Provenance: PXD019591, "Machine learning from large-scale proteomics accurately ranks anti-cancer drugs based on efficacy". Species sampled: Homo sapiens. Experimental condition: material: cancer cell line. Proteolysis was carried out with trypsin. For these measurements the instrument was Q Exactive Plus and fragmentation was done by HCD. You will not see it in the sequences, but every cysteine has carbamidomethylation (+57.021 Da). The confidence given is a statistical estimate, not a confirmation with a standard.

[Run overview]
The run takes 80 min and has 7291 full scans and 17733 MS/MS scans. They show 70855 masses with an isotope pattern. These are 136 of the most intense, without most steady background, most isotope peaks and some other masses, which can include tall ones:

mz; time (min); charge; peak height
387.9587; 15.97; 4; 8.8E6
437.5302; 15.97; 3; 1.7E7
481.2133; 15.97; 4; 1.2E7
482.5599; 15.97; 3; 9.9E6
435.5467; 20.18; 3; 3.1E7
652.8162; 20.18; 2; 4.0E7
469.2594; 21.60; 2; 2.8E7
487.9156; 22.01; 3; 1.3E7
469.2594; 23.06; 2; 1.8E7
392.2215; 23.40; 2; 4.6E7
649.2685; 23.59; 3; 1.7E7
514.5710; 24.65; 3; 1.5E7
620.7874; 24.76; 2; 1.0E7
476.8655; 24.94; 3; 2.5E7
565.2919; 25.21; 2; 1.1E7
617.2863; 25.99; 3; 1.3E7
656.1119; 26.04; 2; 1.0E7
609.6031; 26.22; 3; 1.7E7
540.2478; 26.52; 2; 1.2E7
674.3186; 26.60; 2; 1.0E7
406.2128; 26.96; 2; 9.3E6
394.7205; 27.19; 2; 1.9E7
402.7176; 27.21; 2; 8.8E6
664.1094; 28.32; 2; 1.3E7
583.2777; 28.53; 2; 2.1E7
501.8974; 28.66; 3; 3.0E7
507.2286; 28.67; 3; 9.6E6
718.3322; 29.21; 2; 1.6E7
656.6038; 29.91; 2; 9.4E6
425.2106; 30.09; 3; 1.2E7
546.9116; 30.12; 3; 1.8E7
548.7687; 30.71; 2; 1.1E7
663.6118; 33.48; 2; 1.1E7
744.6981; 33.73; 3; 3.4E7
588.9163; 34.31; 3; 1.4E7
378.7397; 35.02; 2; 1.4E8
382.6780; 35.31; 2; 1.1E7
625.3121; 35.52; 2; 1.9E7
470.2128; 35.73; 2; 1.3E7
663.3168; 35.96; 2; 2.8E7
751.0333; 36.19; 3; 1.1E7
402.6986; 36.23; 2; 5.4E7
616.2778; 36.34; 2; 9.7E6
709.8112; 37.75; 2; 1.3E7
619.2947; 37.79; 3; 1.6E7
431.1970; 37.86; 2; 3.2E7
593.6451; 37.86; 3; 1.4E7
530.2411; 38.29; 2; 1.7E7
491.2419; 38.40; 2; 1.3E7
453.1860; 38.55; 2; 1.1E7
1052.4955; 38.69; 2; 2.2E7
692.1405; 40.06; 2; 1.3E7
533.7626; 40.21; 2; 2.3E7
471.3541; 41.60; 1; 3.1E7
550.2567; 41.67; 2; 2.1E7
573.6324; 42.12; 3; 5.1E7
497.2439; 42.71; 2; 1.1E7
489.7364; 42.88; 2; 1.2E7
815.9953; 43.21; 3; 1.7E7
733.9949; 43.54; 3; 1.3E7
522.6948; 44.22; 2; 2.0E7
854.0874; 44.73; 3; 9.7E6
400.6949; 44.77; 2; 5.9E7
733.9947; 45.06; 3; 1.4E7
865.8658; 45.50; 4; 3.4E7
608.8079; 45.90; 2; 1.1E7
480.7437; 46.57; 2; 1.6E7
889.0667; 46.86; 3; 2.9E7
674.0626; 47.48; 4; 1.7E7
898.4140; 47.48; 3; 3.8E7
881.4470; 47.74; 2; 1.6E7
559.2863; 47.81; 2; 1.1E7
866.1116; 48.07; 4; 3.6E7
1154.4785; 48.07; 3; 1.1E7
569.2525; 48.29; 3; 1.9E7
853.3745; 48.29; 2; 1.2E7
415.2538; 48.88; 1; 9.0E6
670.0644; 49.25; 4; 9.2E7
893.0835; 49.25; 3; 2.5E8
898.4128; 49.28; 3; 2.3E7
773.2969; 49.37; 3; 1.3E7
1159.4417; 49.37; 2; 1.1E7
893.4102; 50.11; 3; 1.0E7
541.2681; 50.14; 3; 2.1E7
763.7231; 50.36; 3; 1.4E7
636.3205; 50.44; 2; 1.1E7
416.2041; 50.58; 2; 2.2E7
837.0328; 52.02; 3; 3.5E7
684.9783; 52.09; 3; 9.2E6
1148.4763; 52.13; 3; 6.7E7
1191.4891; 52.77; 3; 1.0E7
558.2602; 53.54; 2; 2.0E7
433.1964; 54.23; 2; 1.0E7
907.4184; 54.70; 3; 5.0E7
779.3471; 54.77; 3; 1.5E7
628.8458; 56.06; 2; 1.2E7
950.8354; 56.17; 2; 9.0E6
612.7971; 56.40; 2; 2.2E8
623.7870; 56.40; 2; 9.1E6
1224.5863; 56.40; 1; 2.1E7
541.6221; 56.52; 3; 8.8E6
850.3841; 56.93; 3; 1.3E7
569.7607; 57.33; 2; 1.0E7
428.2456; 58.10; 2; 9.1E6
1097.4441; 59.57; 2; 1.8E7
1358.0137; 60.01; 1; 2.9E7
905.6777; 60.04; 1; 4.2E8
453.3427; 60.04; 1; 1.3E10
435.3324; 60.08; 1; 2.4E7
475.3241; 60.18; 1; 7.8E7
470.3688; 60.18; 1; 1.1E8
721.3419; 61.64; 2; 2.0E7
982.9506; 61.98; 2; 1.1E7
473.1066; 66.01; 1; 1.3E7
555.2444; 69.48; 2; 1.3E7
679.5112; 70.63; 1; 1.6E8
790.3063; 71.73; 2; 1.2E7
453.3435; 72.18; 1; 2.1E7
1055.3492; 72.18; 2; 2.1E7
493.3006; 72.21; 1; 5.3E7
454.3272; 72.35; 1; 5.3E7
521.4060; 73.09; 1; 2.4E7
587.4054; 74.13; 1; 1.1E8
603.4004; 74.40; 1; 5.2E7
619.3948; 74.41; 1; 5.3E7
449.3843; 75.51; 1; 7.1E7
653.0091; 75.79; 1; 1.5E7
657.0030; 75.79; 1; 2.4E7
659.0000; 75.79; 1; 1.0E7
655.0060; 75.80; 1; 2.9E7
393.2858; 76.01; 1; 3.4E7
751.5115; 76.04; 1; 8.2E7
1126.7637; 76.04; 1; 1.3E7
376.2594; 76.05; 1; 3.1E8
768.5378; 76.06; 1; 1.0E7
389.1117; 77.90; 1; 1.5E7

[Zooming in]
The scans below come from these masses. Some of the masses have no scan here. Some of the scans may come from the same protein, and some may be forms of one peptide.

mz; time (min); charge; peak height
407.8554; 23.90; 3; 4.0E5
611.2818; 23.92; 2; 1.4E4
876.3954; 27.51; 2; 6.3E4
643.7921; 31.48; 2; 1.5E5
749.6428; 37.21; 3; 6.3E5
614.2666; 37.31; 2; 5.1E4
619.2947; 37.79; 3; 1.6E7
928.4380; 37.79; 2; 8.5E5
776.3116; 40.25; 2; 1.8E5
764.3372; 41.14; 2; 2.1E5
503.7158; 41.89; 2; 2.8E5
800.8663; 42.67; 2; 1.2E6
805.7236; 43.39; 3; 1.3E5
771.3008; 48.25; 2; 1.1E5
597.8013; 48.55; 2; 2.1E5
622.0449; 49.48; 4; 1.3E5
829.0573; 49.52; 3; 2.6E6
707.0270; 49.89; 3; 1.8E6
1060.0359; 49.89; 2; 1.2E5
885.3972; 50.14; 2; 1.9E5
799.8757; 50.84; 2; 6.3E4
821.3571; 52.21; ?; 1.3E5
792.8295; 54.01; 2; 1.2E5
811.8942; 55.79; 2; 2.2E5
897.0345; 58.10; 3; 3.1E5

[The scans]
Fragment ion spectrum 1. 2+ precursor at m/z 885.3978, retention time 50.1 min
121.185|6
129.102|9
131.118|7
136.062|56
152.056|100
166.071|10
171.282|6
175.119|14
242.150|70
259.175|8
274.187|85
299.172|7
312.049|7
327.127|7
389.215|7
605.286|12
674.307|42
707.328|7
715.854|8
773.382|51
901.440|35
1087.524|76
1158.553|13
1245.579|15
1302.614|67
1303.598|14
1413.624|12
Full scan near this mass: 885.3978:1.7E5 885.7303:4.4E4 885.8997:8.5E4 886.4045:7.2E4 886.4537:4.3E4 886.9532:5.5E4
Interpretation: GALQGSAWQVS[Phospho]SEDVR
How sure: highly likely
Other contenders: GALQGSAWQVSS[Phospho]EDVR (less likely)
The site of the modification is ambiguous.
Protein: Ribosomal biogenesis protein LAS1L (LAS1L, Q9Y4W2)
Identified fragments, assuming the first: 175.119 -> y1, 242.150 -> b3, 274.187 -> y2, 299.172 -> LQG internal, 389.215 -> y3, 605.286 -> y5, 674.307 -> y6-H3PO4, 773.382 -> y7-H3PO4, 901.440 -> y8-H3PO4, 1087.524 -> y9-H3PO4, 1158.553 -> y10-H3PO4, 1245.579 -> y11-H3PO4, 1302.614 -> y12-H3PO4

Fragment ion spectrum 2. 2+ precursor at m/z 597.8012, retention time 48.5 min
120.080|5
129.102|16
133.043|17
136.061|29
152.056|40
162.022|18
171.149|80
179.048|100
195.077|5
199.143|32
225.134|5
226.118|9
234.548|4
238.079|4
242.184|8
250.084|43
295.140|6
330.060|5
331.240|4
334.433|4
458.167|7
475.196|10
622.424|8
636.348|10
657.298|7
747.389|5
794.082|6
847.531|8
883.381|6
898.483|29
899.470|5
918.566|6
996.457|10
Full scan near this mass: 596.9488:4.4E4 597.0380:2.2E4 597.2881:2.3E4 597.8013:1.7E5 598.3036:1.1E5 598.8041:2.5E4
Interpretation: VVIKLS[Phospho]PQAC
How sure: almost certain
Protein: Zinc finger protein 318 (ZNF318, Q5VUA4)
Identified fragments: 133.043 -> C(cam) immonium, 171.149 -> a2, 179.048 -> y1, 199.143 -> b2, 226.118 -> PQ internal, 242.184 -> IK internal, 250.084 -> y2, 458.167 -> y4-NH3, 475.196 -> y4, 622.424 -> b6-H3PO4, 657.298 -> y6-H3PO4, 847.531 -> b8-H3PO4, 883.381 -> y7, 898.483 -> y8-H3PO4, 918.566 -> b9-H3PO4, 996.457 -> y8

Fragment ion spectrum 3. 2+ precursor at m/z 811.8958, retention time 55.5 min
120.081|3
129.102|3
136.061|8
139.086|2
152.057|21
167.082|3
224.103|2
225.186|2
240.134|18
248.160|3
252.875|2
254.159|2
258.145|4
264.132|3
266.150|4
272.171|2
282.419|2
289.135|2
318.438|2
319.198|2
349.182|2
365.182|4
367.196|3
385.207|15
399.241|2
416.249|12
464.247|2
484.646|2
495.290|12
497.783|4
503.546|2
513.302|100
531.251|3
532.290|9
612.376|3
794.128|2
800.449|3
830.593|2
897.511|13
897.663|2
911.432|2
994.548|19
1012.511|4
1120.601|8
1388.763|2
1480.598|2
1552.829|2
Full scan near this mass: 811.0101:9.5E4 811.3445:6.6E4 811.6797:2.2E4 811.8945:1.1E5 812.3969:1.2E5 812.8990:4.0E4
Interpretation: GSLFGS[Phospho]PPTSVPPATK
How sure: almost certain
Protein: WASH complex subunit 2A (WASHC2A, Q641Q2) (or a close relative)
Identified fragments: 120.081 -> F immonium, 129.102 -> y1-H2O, 240.134 -> b3-H2O, 248.160 -> y2, 258.145 -> b3, 266.150 -> PPA internal, 319.198 -> y3, 367.196 -> PPAT internal, 385.207 -> PTSV internal, 416.249 -> y4, 495.290 -> y5-H2O, 497.783 -> y10++, 513.302 -> y5, 531.251 -> b6-H3PO4, 532.290 -> y11-H3PO4++, 612.376 -> y6, 800.449 -> y8, 897.511 -> y9, 994.548 -> y10, 1012.511 -> b11-H3PO4, 1120.601 -> y12-H3PO4

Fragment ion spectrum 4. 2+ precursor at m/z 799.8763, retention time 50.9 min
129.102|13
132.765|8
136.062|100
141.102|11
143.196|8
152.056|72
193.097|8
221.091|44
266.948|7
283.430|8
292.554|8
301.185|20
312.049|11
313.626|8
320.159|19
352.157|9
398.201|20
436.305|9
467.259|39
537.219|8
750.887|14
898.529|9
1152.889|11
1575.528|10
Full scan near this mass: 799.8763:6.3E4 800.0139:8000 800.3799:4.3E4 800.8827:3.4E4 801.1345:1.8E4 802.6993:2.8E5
Interpretation: GYVLGETSNLPS[Phospho]PGK
How sure: highly likely
Protein: DNA-dependent metalloprotease SPRTN (SPRTN, Q9H040)
Identified fragments: 129.102 -> y1-H2O, 193.097 -> a2, 221.091 -> b2, 301.185 -> y3, 320.159 -> b3, 467.259 -> y5-H3PO4, 750.887 -> precursor-H3PO4++

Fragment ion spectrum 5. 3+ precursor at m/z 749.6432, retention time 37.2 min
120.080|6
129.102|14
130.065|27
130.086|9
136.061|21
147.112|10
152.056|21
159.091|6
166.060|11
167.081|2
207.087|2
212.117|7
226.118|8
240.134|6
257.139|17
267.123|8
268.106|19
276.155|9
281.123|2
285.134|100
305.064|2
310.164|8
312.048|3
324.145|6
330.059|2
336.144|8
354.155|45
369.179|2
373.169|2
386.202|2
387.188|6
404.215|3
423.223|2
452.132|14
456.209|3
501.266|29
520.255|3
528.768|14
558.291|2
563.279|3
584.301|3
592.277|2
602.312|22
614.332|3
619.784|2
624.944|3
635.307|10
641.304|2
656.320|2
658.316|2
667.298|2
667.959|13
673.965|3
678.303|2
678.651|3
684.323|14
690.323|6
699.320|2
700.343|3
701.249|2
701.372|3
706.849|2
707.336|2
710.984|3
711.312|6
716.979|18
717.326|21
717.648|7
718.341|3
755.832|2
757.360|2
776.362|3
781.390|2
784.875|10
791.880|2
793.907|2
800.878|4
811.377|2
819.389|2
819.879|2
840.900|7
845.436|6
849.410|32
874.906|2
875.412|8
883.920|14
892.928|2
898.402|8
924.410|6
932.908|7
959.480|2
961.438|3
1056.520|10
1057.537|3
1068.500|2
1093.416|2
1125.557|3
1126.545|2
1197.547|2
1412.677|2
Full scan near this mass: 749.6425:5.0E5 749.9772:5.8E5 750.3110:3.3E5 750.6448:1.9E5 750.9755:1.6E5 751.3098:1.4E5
Interpretation: FHS[Phospho]PSTTWS[Phospho]PNKDTPQEK
How sure: almost certain
Protein: Protein SCAF11 (SCAF11, Q99590)
Identified fragments: 120.080 -> F immonium, 129.102 -> y1-H2O, 130.086 -> y1-NH3, 147.112 -> y1, 159.091 -> W immonium, 226.118 -> PQ internal, 257.139 -> a2, 267.123 -> b2-H2O, 276.155 -> y2, 285.134 -> b2, 305.064 -> HS[Phospho] internal, 354.155 -> b3-H3PO4, 386.202 -> y3-H2O, 387.188 -> y3-NH3, 404.215 -> y3, 423.223 -> y7++, 452.132 -> b3, 456.209 -> TPQE internal, 501.266 -> y4, 520.255 -> y9-NH3++, 528.768 -> y9++, 563.279 -> y10-H3PO4++, 584.301 -> y5-H2O, 602.312 -> y5, 656.320 -> y11-H3PO4++, 706.849 -> y12-H3PO4++, 716.979 -> precursor-H3PO4+++, 755.832 -> y12++, 757.360 -> y13-H3PO4++, 800.878 -> y14-H3PO4++, 845.436 -> y7, 849.410 -> y15-H3PO4++, 898.402 -> y15++, 932.908 -> y16-H3PO4++, 959.480 -> y8, 1056.520 -> y9, 1093.416 -> b9-H3PO4, 1125.557 -> y10-H3PO4, 1412.677 -> y12-H3PO4

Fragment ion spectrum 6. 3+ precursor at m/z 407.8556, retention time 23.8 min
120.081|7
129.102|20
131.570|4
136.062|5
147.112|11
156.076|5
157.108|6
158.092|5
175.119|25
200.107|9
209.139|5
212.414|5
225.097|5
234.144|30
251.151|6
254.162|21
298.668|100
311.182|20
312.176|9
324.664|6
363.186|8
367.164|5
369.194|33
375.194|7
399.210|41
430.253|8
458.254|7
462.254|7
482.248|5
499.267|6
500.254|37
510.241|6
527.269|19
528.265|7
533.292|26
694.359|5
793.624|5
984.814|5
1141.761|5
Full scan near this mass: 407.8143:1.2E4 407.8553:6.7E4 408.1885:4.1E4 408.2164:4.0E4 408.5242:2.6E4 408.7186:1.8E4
Interpretation: RPGFS[Phospho]PTSHR
How sure: highly likely
Protein: General transcription factor 3C polypeptide 2 (GTF3C2, Q8WUA4)
Identified fragments: 120.081 -> F immonium, 157.108 -> y1-H2O, 158.092 -> y1-NH3, 175.119 -> y1, 200.107 -> y3++, 225.097 -> SH internal, 254.162 -> b2, 311.182 -> b3, 312.176 -> y2, 363.186 -> b7-H3PO4++, 375.194 -> precursor-H3PO4+++, 399.210 -> y3, 430.253 -> a4, 458.254 -> b4, 482.248 -> y4-H2O, 500.254 -> y4, 527.269 -> b5-H3PO4

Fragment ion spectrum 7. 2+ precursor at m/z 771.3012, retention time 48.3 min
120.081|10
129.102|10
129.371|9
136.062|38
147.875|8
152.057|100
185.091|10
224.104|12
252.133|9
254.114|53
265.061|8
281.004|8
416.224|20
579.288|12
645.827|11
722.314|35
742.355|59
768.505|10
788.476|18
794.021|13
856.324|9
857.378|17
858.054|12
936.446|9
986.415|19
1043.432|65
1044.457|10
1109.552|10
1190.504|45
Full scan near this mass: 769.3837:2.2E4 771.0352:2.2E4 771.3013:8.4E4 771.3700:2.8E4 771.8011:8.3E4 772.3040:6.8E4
Interpretation: S[Phospho]PSFGEDYYGPSR
How sure: more likely than not
Other contenders: SPS[Phospho]FGEDYYGPSR (less likely)
The site of the modification is ambiguous.
Protein: Dual specificity protein kinase CLK3 (CLK3, P49761)
Identified fragments, assuming the first: 120.081 -> F immonium, 185.091 -> PS internal, 254.114 -> b3-H3PO4, 265.061 -> b2, 416.224 -> y4, 579.288 -> y5, 722.314 -> precursor-H3PO4++, 742.355 -> y6, 857.378 -> y7, 986.415 -> y8, 1043.432 -> y9, 1190.504 -> y10

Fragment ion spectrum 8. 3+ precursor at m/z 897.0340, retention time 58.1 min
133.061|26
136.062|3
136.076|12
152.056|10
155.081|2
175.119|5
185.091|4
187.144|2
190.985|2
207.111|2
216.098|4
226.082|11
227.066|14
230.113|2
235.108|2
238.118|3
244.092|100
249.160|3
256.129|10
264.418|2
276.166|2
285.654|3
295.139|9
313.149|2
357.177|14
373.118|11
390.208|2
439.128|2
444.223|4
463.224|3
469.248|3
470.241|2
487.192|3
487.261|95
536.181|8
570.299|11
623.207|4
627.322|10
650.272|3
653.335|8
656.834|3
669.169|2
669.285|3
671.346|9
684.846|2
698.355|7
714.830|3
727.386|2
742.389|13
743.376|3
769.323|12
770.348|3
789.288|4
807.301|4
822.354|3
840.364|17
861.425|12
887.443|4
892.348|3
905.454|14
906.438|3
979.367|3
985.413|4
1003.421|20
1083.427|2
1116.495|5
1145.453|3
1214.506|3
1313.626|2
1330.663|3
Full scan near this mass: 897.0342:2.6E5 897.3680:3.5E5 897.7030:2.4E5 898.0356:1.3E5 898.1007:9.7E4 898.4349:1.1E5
Interpretation: DQLPDCYSTT[Phospho]PGGTLYATT[Phospho]PGGTR
How sure: more likely than not
Other contenders: DQLPDCYST[Phospho]TPGGTLYATT[Phospho]PGGTR (less likely); DQLPDCYS[Phospho]TTPGGTLYATT[Phospho]PGGTR (less likely)
The site of the modification is ambiguous.
Protein: Eukaryotic translation initiation factor 4E-binding protein 3 (EIF4EBP3, O60516)
Identified fragments, assuming the first: 136.076 -> Y immonium, 155.081 -> PG internal, 175.119 -> y1, 207.111 -> YA-CO internal, 216.098 -> a2, 226.082 -> b2-H2O, 227.066 -> b2-NH3, 235.108 -> YA internal, 244.092 -> b2, 276.166 -> y2, 285.654 -> y6-H3PO4++, 313.149 -> PGGT internal, 357.177 -> b3, 373.118 -> PDC internal, 390.208 -> y4, 439.128 -> DCY internal, 469.248 -> y5-H2O, 470.241 -> y5-NH3, 487.261 -> y5, 536.181 -> PDCY internal, 570.299 -> y6-H3PO4, 623.207 -> PDCYS internal, 650.272 -> y6-H2O, 671.346 -> y7-H3PO4, 714.830 -> y14++, 742.389 -> y8-H3PO4, 769.323 -> y7, 822.354 -> y8-H2O, 840.364 -> y8, 892.348 -> b7, 905.454 -> y9-H3PO4, 979.367 -> b8, 985.413 -> y9-H2O, 1003.421 -> y9, 1116.495 -> y10, 1214.506 -> y22-H2O++, 1330.663 -> y14-H3PO4

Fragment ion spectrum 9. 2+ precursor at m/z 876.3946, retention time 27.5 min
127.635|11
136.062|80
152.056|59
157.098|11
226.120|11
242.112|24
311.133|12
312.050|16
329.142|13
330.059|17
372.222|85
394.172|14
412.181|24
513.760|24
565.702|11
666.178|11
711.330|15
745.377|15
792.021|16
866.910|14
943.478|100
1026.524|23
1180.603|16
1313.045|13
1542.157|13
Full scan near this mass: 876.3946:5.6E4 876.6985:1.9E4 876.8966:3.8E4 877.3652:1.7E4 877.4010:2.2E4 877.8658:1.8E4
Interpretation: SPGSTPTT[Phospho]PTSSQAPQK
How sure: more likely than not
Other contenders: SPGST[Phospho]PTTPTSSQAPQK (less likely)
The site of the modification is ambiguous.
Protein: Nuclear pore complex protein Nup214 (NUP214, P35658)
Identified fragments, assuming the first: 157.098 -> a2, 242.112 -> b3, 311.133 -> b4-H2O, 329.142 -> b4, 372.222 -> y3, 412.181 -> b5-H2O, 513.760 -> y10-H3PO4++, 711.330 -> b8-H3PO4, 745.377 -> y7, 943.478 -> y9, 1026.524 -> y10-H3PO4

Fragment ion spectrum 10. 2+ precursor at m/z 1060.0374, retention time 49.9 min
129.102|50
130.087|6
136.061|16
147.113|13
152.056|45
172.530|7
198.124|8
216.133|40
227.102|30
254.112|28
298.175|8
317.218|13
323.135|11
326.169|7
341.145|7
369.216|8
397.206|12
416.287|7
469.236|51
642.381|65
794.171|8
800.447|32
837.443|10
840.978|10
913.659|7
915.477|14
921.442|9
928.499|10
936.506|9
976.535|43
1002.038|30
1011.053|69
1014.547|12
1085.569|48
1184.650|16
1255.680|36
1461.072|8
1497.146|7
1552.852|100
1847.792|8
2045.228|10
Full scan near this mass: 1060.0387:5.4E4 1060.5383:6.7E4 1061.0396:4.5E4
Interpretation: S[Phospho]PSSKPSLAVAVDSAPEVAVK
How sure: almost certain
Protein: Pre-mRNA-processing factor 17 (CDC40, O60508)
Identified fragments: 129.102 -> y1-H2O, 130.087 -> y1-NH3, 147.113 -> y1, 198.124 -> SK-H2O internal, 216.133 -> SK internal, 227.102 -> PE internal, 254.112 -> b3-H3PO4, 298.175 -> PSL internal, 317.218 -> y3, 326.169 -> PEV internal, 341.145 -> b4-H3PO4, 369.216 -> PSLA internal, 397.206 -> APEV internal, 416.287 -> y4, 469.236 -> b5-H3PO4, 642.381 -> y6, 800.447 -> y8, 837.443 -> b9-H3PO4, 840.978 -> y17++, 915.477 -> y9, 936.506 -> b10-H3PO4, 976.535 -> y20++, 1011.053 -> precursor-H3PO4++, 1014.547 -> y10, 1184.650 -> y12, 1255.680 -> y13, 1552.852 -> y16

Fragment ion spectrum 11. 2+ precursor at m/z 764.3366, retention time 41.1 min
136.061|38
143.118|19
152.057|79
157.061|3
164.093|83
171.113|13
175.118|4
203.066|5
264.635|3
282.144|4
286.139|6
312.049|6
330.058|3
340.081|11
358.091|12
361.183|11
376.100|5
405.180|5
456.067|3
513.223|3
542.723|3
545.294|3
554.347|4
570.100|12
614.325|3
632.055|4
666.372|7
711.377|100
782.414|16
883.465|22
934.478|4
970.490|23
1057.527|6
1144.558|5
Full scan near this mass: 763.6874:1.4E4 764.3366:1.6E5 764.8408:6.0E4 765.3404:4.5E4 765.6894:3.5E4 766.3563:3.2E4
Interpretation: GLDSSSTAPS[Phospho]ALGER
How sure: almost certain
Protein: Period circadian protein homolog 1 (PER1, O15534)
Identified fragments: 143.118 -> a2, 171.113 -> b2, 175.118 -> y1, 203.066 -> DS internal, 286.139 -> b3, 361.183 -> y3, 405.180 -> y7++, 614.325 -> y6-H3PO4, 711.377 -> y7-H3PO4, 782.414 -> y8-H3PO4, 883.465 -> y9-H3PO4, 970.490 -> y10-H3PO4, 1057.527 -> y11-H3PO4, 1144.558 -> y12-H3PO4

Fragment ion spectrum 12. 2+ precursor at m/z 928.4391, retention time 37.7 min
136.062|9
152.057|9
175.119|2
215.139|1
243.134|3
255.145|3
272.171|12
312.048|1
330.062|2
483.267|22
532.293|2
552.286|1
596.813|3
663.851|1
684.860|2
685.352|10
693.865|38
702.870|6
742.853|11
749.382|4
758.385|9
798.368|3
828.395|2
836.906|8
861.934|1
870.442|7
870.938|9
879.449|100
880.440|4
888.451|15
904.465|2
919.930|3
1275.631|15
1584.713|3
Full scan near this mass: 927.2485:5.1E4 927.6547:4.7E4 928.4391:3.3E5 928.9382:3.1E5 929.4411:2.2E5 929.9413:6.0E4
Interpretation: LEEPPELNRQS[Phospho]PNPR
How sure: almost certain
Protein: Interferon regulatory factor 2-binding protein 2 (IRF2BP2, Q7Z5L9)
Identified fragments: 175.119 -> y1, 215.139 -> a2, 243.134 -> b2, 255.145 -> y2-NH3, 272.171 -> y2, 483.267 -> y4, 532.293 -> y9-H3PO4++, 552.286 -> y5-H3PO4, 596.813 -> y10-H3PO4++, 693.865 -> y12-H3PO4++, 742.853 -> y12++, 758.385 -> y13-H3PO4++, 798.368 -> y13-H2O++, 879.449 -> precursor-H3PO4++, 919.930 -> precursor-NH3++, 1275.631 -> b11-H3PO4, 1584.713 -> b13

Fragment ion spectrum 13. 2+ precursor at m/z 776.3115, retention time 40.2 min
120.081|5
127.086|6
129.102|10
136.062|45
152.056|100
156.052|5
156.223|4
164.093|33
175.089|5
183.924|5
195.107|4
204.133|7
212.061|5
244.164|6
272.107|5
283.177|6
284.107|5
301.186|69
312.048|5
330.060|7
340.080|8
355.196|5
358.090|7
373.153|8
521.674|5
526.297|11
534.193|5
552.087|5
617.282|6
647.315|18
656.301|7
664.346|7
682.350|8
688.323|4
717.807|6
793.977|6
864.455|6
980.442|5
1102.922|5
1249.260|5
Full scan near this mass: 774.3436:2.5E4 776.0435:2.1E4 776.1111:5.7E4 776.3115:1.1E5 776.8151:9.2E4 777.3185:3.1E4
Interpretation: AMS[Phospho]TTSISS[Phospho]PQPGK
How sure: about even
Other contenders: AMST[Phospho]TSISS[Phospho]PQPGK (less likely); AMS[Phospho]TTSIS[Phospho]SPQPGK (less likely); AMSTT[Phospho]SISS[Phospho]PQPGK (less likely)
The site of the modification is ambiguous.
Protein: Drebrin-like protein (DBNL, Q9UJU6)
Identified fragments, assuming the first: 129.102 -> y1-H2O, 175.089 -> a2, 204.133 -> y2, 272.107 -> b3-H3PO4, 283.177 -> y3-H2O, 301.186 -> y3, 373.153 -> b4-H3PO4, 526.297 -> y5, 682.350 -> y7-H3PO4, 980.442 -> y9

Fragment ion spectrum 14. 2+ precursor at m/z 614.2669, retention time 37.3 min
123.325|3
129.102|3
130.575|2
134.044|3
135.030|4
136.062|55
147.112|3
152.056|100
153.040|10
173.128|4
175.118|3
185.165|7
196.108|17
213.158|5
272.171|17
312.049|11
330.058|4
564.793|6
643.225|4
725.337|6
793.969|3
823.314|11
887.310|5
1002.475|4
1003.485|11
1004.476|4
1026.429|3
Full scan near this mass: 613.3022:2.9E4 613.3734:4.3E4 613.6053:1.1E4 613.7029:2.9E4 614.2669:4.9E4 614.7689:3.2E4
Interpretation: VIQPM[Oxidation]GM[Oxidation]S[Phospho]PR
How sure: highly likely
Protein: Chaperone Ric-8A (RIC8A, Q9NPQ8)
Identified fragments: 175.118 -> y1, 185.165 -> a2, 213.158 -> b2, 272.171 -> y2, 643.225 -> y5, 823.314 -> y7-CH4SO, 887.310 -> y7

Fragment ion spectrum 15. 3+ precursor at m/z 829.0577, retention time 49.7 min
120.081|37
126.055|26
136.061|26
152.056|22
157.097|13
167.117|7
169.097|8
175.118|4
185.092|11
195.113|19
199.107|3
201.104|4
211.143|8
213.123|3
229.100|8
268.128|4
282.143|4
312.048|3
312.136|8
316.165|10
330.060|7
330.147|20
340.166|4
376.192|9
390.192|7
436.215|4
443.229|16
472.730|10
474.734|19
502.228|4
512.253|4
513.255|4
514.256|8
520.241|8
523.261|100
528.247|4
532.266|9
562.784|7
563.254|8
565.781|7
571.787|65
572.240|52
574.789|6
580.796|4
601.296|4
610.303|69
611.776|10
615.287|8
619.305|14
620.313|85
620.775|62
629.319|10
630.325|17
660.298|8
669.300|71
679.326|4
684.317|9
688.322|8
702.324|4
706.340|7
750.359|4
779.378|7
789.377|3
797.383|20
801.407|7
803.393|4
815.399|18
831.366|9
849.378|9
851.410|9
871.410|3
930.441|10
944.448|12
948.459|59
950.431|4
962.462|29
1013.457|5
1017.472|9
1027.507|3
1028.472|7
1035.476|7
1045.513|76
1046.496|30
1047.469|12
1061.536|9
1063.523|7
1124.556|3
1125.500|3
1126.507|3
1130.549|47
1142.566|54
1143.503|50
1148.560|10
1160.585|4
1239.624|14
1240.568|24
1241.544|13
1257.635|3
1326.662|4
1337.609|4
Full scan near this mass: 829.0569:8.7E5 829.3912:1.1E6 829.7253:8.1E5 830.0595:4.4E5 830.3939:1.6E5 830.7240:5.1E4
Interpretation: IPMTPTSSFVSPPPPTAS[Phospho]PHSNR
How sure: almost certain
Protein: Interferon regulatory factor 2-binding protein 2 (IRF2BP2, Q7Z5L9)
Identified fragments: 120.081 -> F immonium, 157.097 -> SP-CO internal, 167.117 -> PP-CO internal, 175.118 -> y1, 185.092 -> SP internal, 195.113 -> PP internal, 199.107 -> TP internal, 201.104 -> PM-CO internal, 211.143 -> b2, 229.100 -> PM internal, 282.143 -> SPP internal, 312.136 -> PMT-H2O internal, 330.147 -> PMT internal, 340.166 -> y6-H3PO4++, 376.192 -> y3, 443.229 -> b4, 474.734 -> y9-H3PO4++, 513.255 -> y4, 520.241 -> PTSSF internal, 523.261 -> y10-H3PO4++, 528.247 -> PMTPT internal, 563.254 -> y10-H2O++, 571.787 -> y11-H3PO4++, 572.240 -> y10++, 610.303 -> y5, 611.776 -> y11-H2O++, 619.305 -> PTSSFV internal, 620.313 -> y12-H3PO4++, 620.775 -> y11++, 660.298 -> y12-H2O++, 669.300 -> y12++, 679.326 -> y6-H3PO4, 750.359 -> y7-H3PO4, 797.383 -> b8-H2O, 815.399 -> b8, 851.410 -> y8-H3PO4, 944.448 -> b9-H2O, 948.459 -> y9-H3PO4, 962.462 -> b9, 1013.457 -> y19-NH3++, 1045.513 -> y10-H3PO4, 1046.496 -> b20-H2O++, 1061.536 -> b10, 1125.500 -> y10-H2O, 1126.507 -> y10-H2O isotope, 1130.549 -> b11-H2O, 1142.566 -> y11-H3PO4, 1143.503 -> y10, 1148.560 -> b11, 1239.624 -> y12-H3PO4, 1240.568 -> y11, 1326.662 -> y13-H3PO4, 1337.609 -> y12

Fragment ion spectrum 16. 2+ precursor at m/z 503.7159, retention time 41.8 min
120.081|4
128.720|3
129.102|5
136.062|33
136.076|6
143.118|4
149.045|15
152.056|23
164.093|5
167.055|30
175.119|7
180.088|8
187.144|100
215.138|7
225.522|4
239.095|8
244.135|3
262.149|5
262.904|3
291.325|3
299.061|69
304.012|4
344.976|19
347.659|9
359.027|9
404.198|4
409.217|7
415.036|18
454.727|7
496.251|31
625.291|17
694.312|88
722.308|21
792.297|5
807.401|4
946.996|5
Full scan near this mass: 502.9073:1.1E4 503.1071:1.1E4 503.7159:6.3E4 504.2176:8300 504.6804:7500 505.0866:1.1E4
Interpretation: TLS[Phospho]ESFSR
How sure: almost certain
Protein: Cyclin-dependent kinase 14 (CDK14, O94921)
Identified fragments: 120.081 -> F immonium, 175.119 -> y1, 187.144 -> a2, 215.138 -> b2, 262.149 -> y2, 347.659 -> y6-H3PO4++, 404.198 -> y7-H3PO4++, 409.217 -> y3, 454.727 -> precursor-H3PO4++, 496.251 -> y4, 625.291 -> y5, 694.312 -> y6-H3PO4, 792.297 -> y6, 807.401 -> y7-H3PO4

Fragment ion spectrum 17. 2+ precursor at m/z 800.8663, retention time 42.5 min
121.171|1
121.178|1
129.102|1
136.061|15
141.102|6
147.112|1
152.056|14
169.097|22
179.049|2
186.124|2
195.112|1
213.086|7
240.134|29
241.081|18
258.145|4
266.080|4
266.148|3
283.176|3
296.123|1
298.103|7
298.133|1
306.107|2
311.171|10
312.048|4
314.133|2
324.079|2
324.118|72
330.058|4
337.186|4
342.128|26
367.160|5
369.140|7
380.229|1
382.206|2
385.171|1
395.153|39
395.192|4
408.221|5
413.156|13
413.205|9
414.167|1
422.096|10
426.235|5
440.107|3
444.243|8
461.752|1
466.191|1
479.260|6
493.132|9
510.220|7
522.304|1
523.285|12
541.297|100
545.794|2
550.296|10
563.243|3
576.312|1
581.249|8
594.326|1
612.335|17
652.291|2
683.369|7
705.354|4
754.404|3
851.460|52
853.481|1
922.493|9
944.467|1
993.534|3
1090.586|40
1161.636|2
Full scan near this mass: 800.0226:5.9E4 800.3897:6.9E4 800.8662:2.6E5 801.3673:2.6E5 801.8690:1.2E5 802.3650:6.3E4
Interpretation: [Acetyl]-S[Phospho]ETAPAAPAAAPPAEK
How sure: almost certain
Protein: Histone H1.2 (H1-2, P16403)
Identified fragments: 129.102 -> y1-H2O, 141.102 -> AP-CO internal, 147.112 -> y1, 169.097 -> AP internal, 195.112 -> PP internal, 240.134 -> APA internal, 241.081 -> b2-H3PO4, 258.145 -> y2-H2O, 266.148 -> APP internal, 311.171 -> APAA internal, 337.186 -> PAAP internal, 342.128 -> b3-H3PO4, 395.192 -> PPAE internal, 408.221 -> PAAPA internal, 422.096 -> b3-H2O, 426.235 -> y9++, 440.107 -> b3, 444.243 -> y4, 461.752 -> y10++, 479.260 -> PAAPAA internal, 493.132 -> b4-H2O, 510.220 -> b5-H3PO4, 523.285 -> y5-H2O, 541.297 -> y5, 545.794 -> y12++, 581.249 -> b6-H3PO4, 594.326 -> y6-H2O, 612.335 -> y6, 652.291 -> b7-H3PO4, 683.369 -> y7, 754.404 -> y8, 851.460 -> y9, 922.493 -> y10, 993.534 -> y11, 1090.586 -> y12, 1161.636 -> y13

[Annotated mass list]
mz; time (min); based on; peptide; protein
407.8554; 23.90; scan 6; RPGFS[Phospho]PTSHR; GTF3C2
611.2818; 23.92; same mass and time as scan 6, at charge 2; RPGFS[Phospho]PTSHR; GTF3C2
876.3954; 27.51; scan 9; SPGSTPTT[Phospho]PTSSQAPQK (site uncertain); NUP214
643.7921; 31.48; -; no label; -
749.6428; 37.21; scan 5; FHS[Phospho]PSTTWS[Phospho]PNKDTPQEK; SCAF11
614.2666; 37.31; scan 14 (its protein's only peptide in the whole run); VIQPM[Oxidation]GM[Oxidation]S[Phospho]PR; RIC8A (rests on one peptide)
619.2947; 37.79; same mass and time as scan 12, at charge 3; LEEPPELNRQS[Phospho]PNPR; IRF2BP2
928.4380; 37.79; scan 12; LEEPPELNRQS[Phospho]PNPR; IRF2BP2
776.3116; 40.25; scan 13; AMS[Phospho]TTSISS[Phospho]PQPGK (site uncertain); DBNL
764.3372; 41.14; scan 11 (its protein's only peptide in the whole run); GLDSSSTAPS[Phospho]ALGER; PER1 (rests on one peptide)
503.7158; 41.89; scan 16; TLS[Phospho]ESFSR; CDK14
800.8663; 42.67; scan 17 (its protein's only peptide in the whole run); [Acetyl]-S[Phospho]ETAPAAPAAAPPAEK; H1-2 (rests on one peptide)
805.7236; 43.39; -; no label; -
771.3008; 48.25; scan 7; S[Phospho]PSFGEDYYGPSR (site uncertain); CLK3
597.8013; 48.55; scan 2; VVIKLS[Phospho]PQAC; ZNF318
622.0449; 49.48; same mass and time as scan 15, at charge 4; IPMTPTSSFVSPPPPTAS[Phospho]PHSNR; IRF2BP2
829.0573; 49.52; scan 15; IPMTPTSSFVSPPPPTAS[Phospho]PHSNR; IRF2BP2
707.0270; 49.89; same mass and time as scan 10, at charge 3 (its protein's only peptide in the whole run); S[Phospho]PSSKPSLAVAVDSAPEVAVK; CDC40 (rests on one peptide)
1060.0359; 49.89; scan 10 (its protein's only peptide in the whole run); S[Phospho]PSSKPSLAVAVDSAPEVAVK; CDC40 (rests on one peptide)
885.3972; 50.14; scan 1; GALQGSAWQVS[Phospho]SEDVR (site uncertain); LAS1L
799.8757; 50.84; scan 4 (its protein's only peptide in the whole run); GYVLGETSNLPS[Phospho]PGK; SPRTN (rests on one peptide)
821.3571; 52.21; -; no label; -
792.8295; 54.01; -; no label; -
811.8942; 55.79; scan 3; GSLFGS[Phospho]PPTSVPPATK; WASHC2A (or a close relative)
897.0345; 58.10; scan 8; DQLPDCYSTT[Phospho]PGGTLYATT[Phospho]PGGTR (site uncertain); EIF4EBP3

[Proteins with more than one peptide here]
- Scans 12 and 15: 2 peptides of Interferon regulatory factor 2-binding protein 2 (IRF2BP2, Q7Z5L9). These scans cover residues 165-179 and 389-411 of its 587 residues.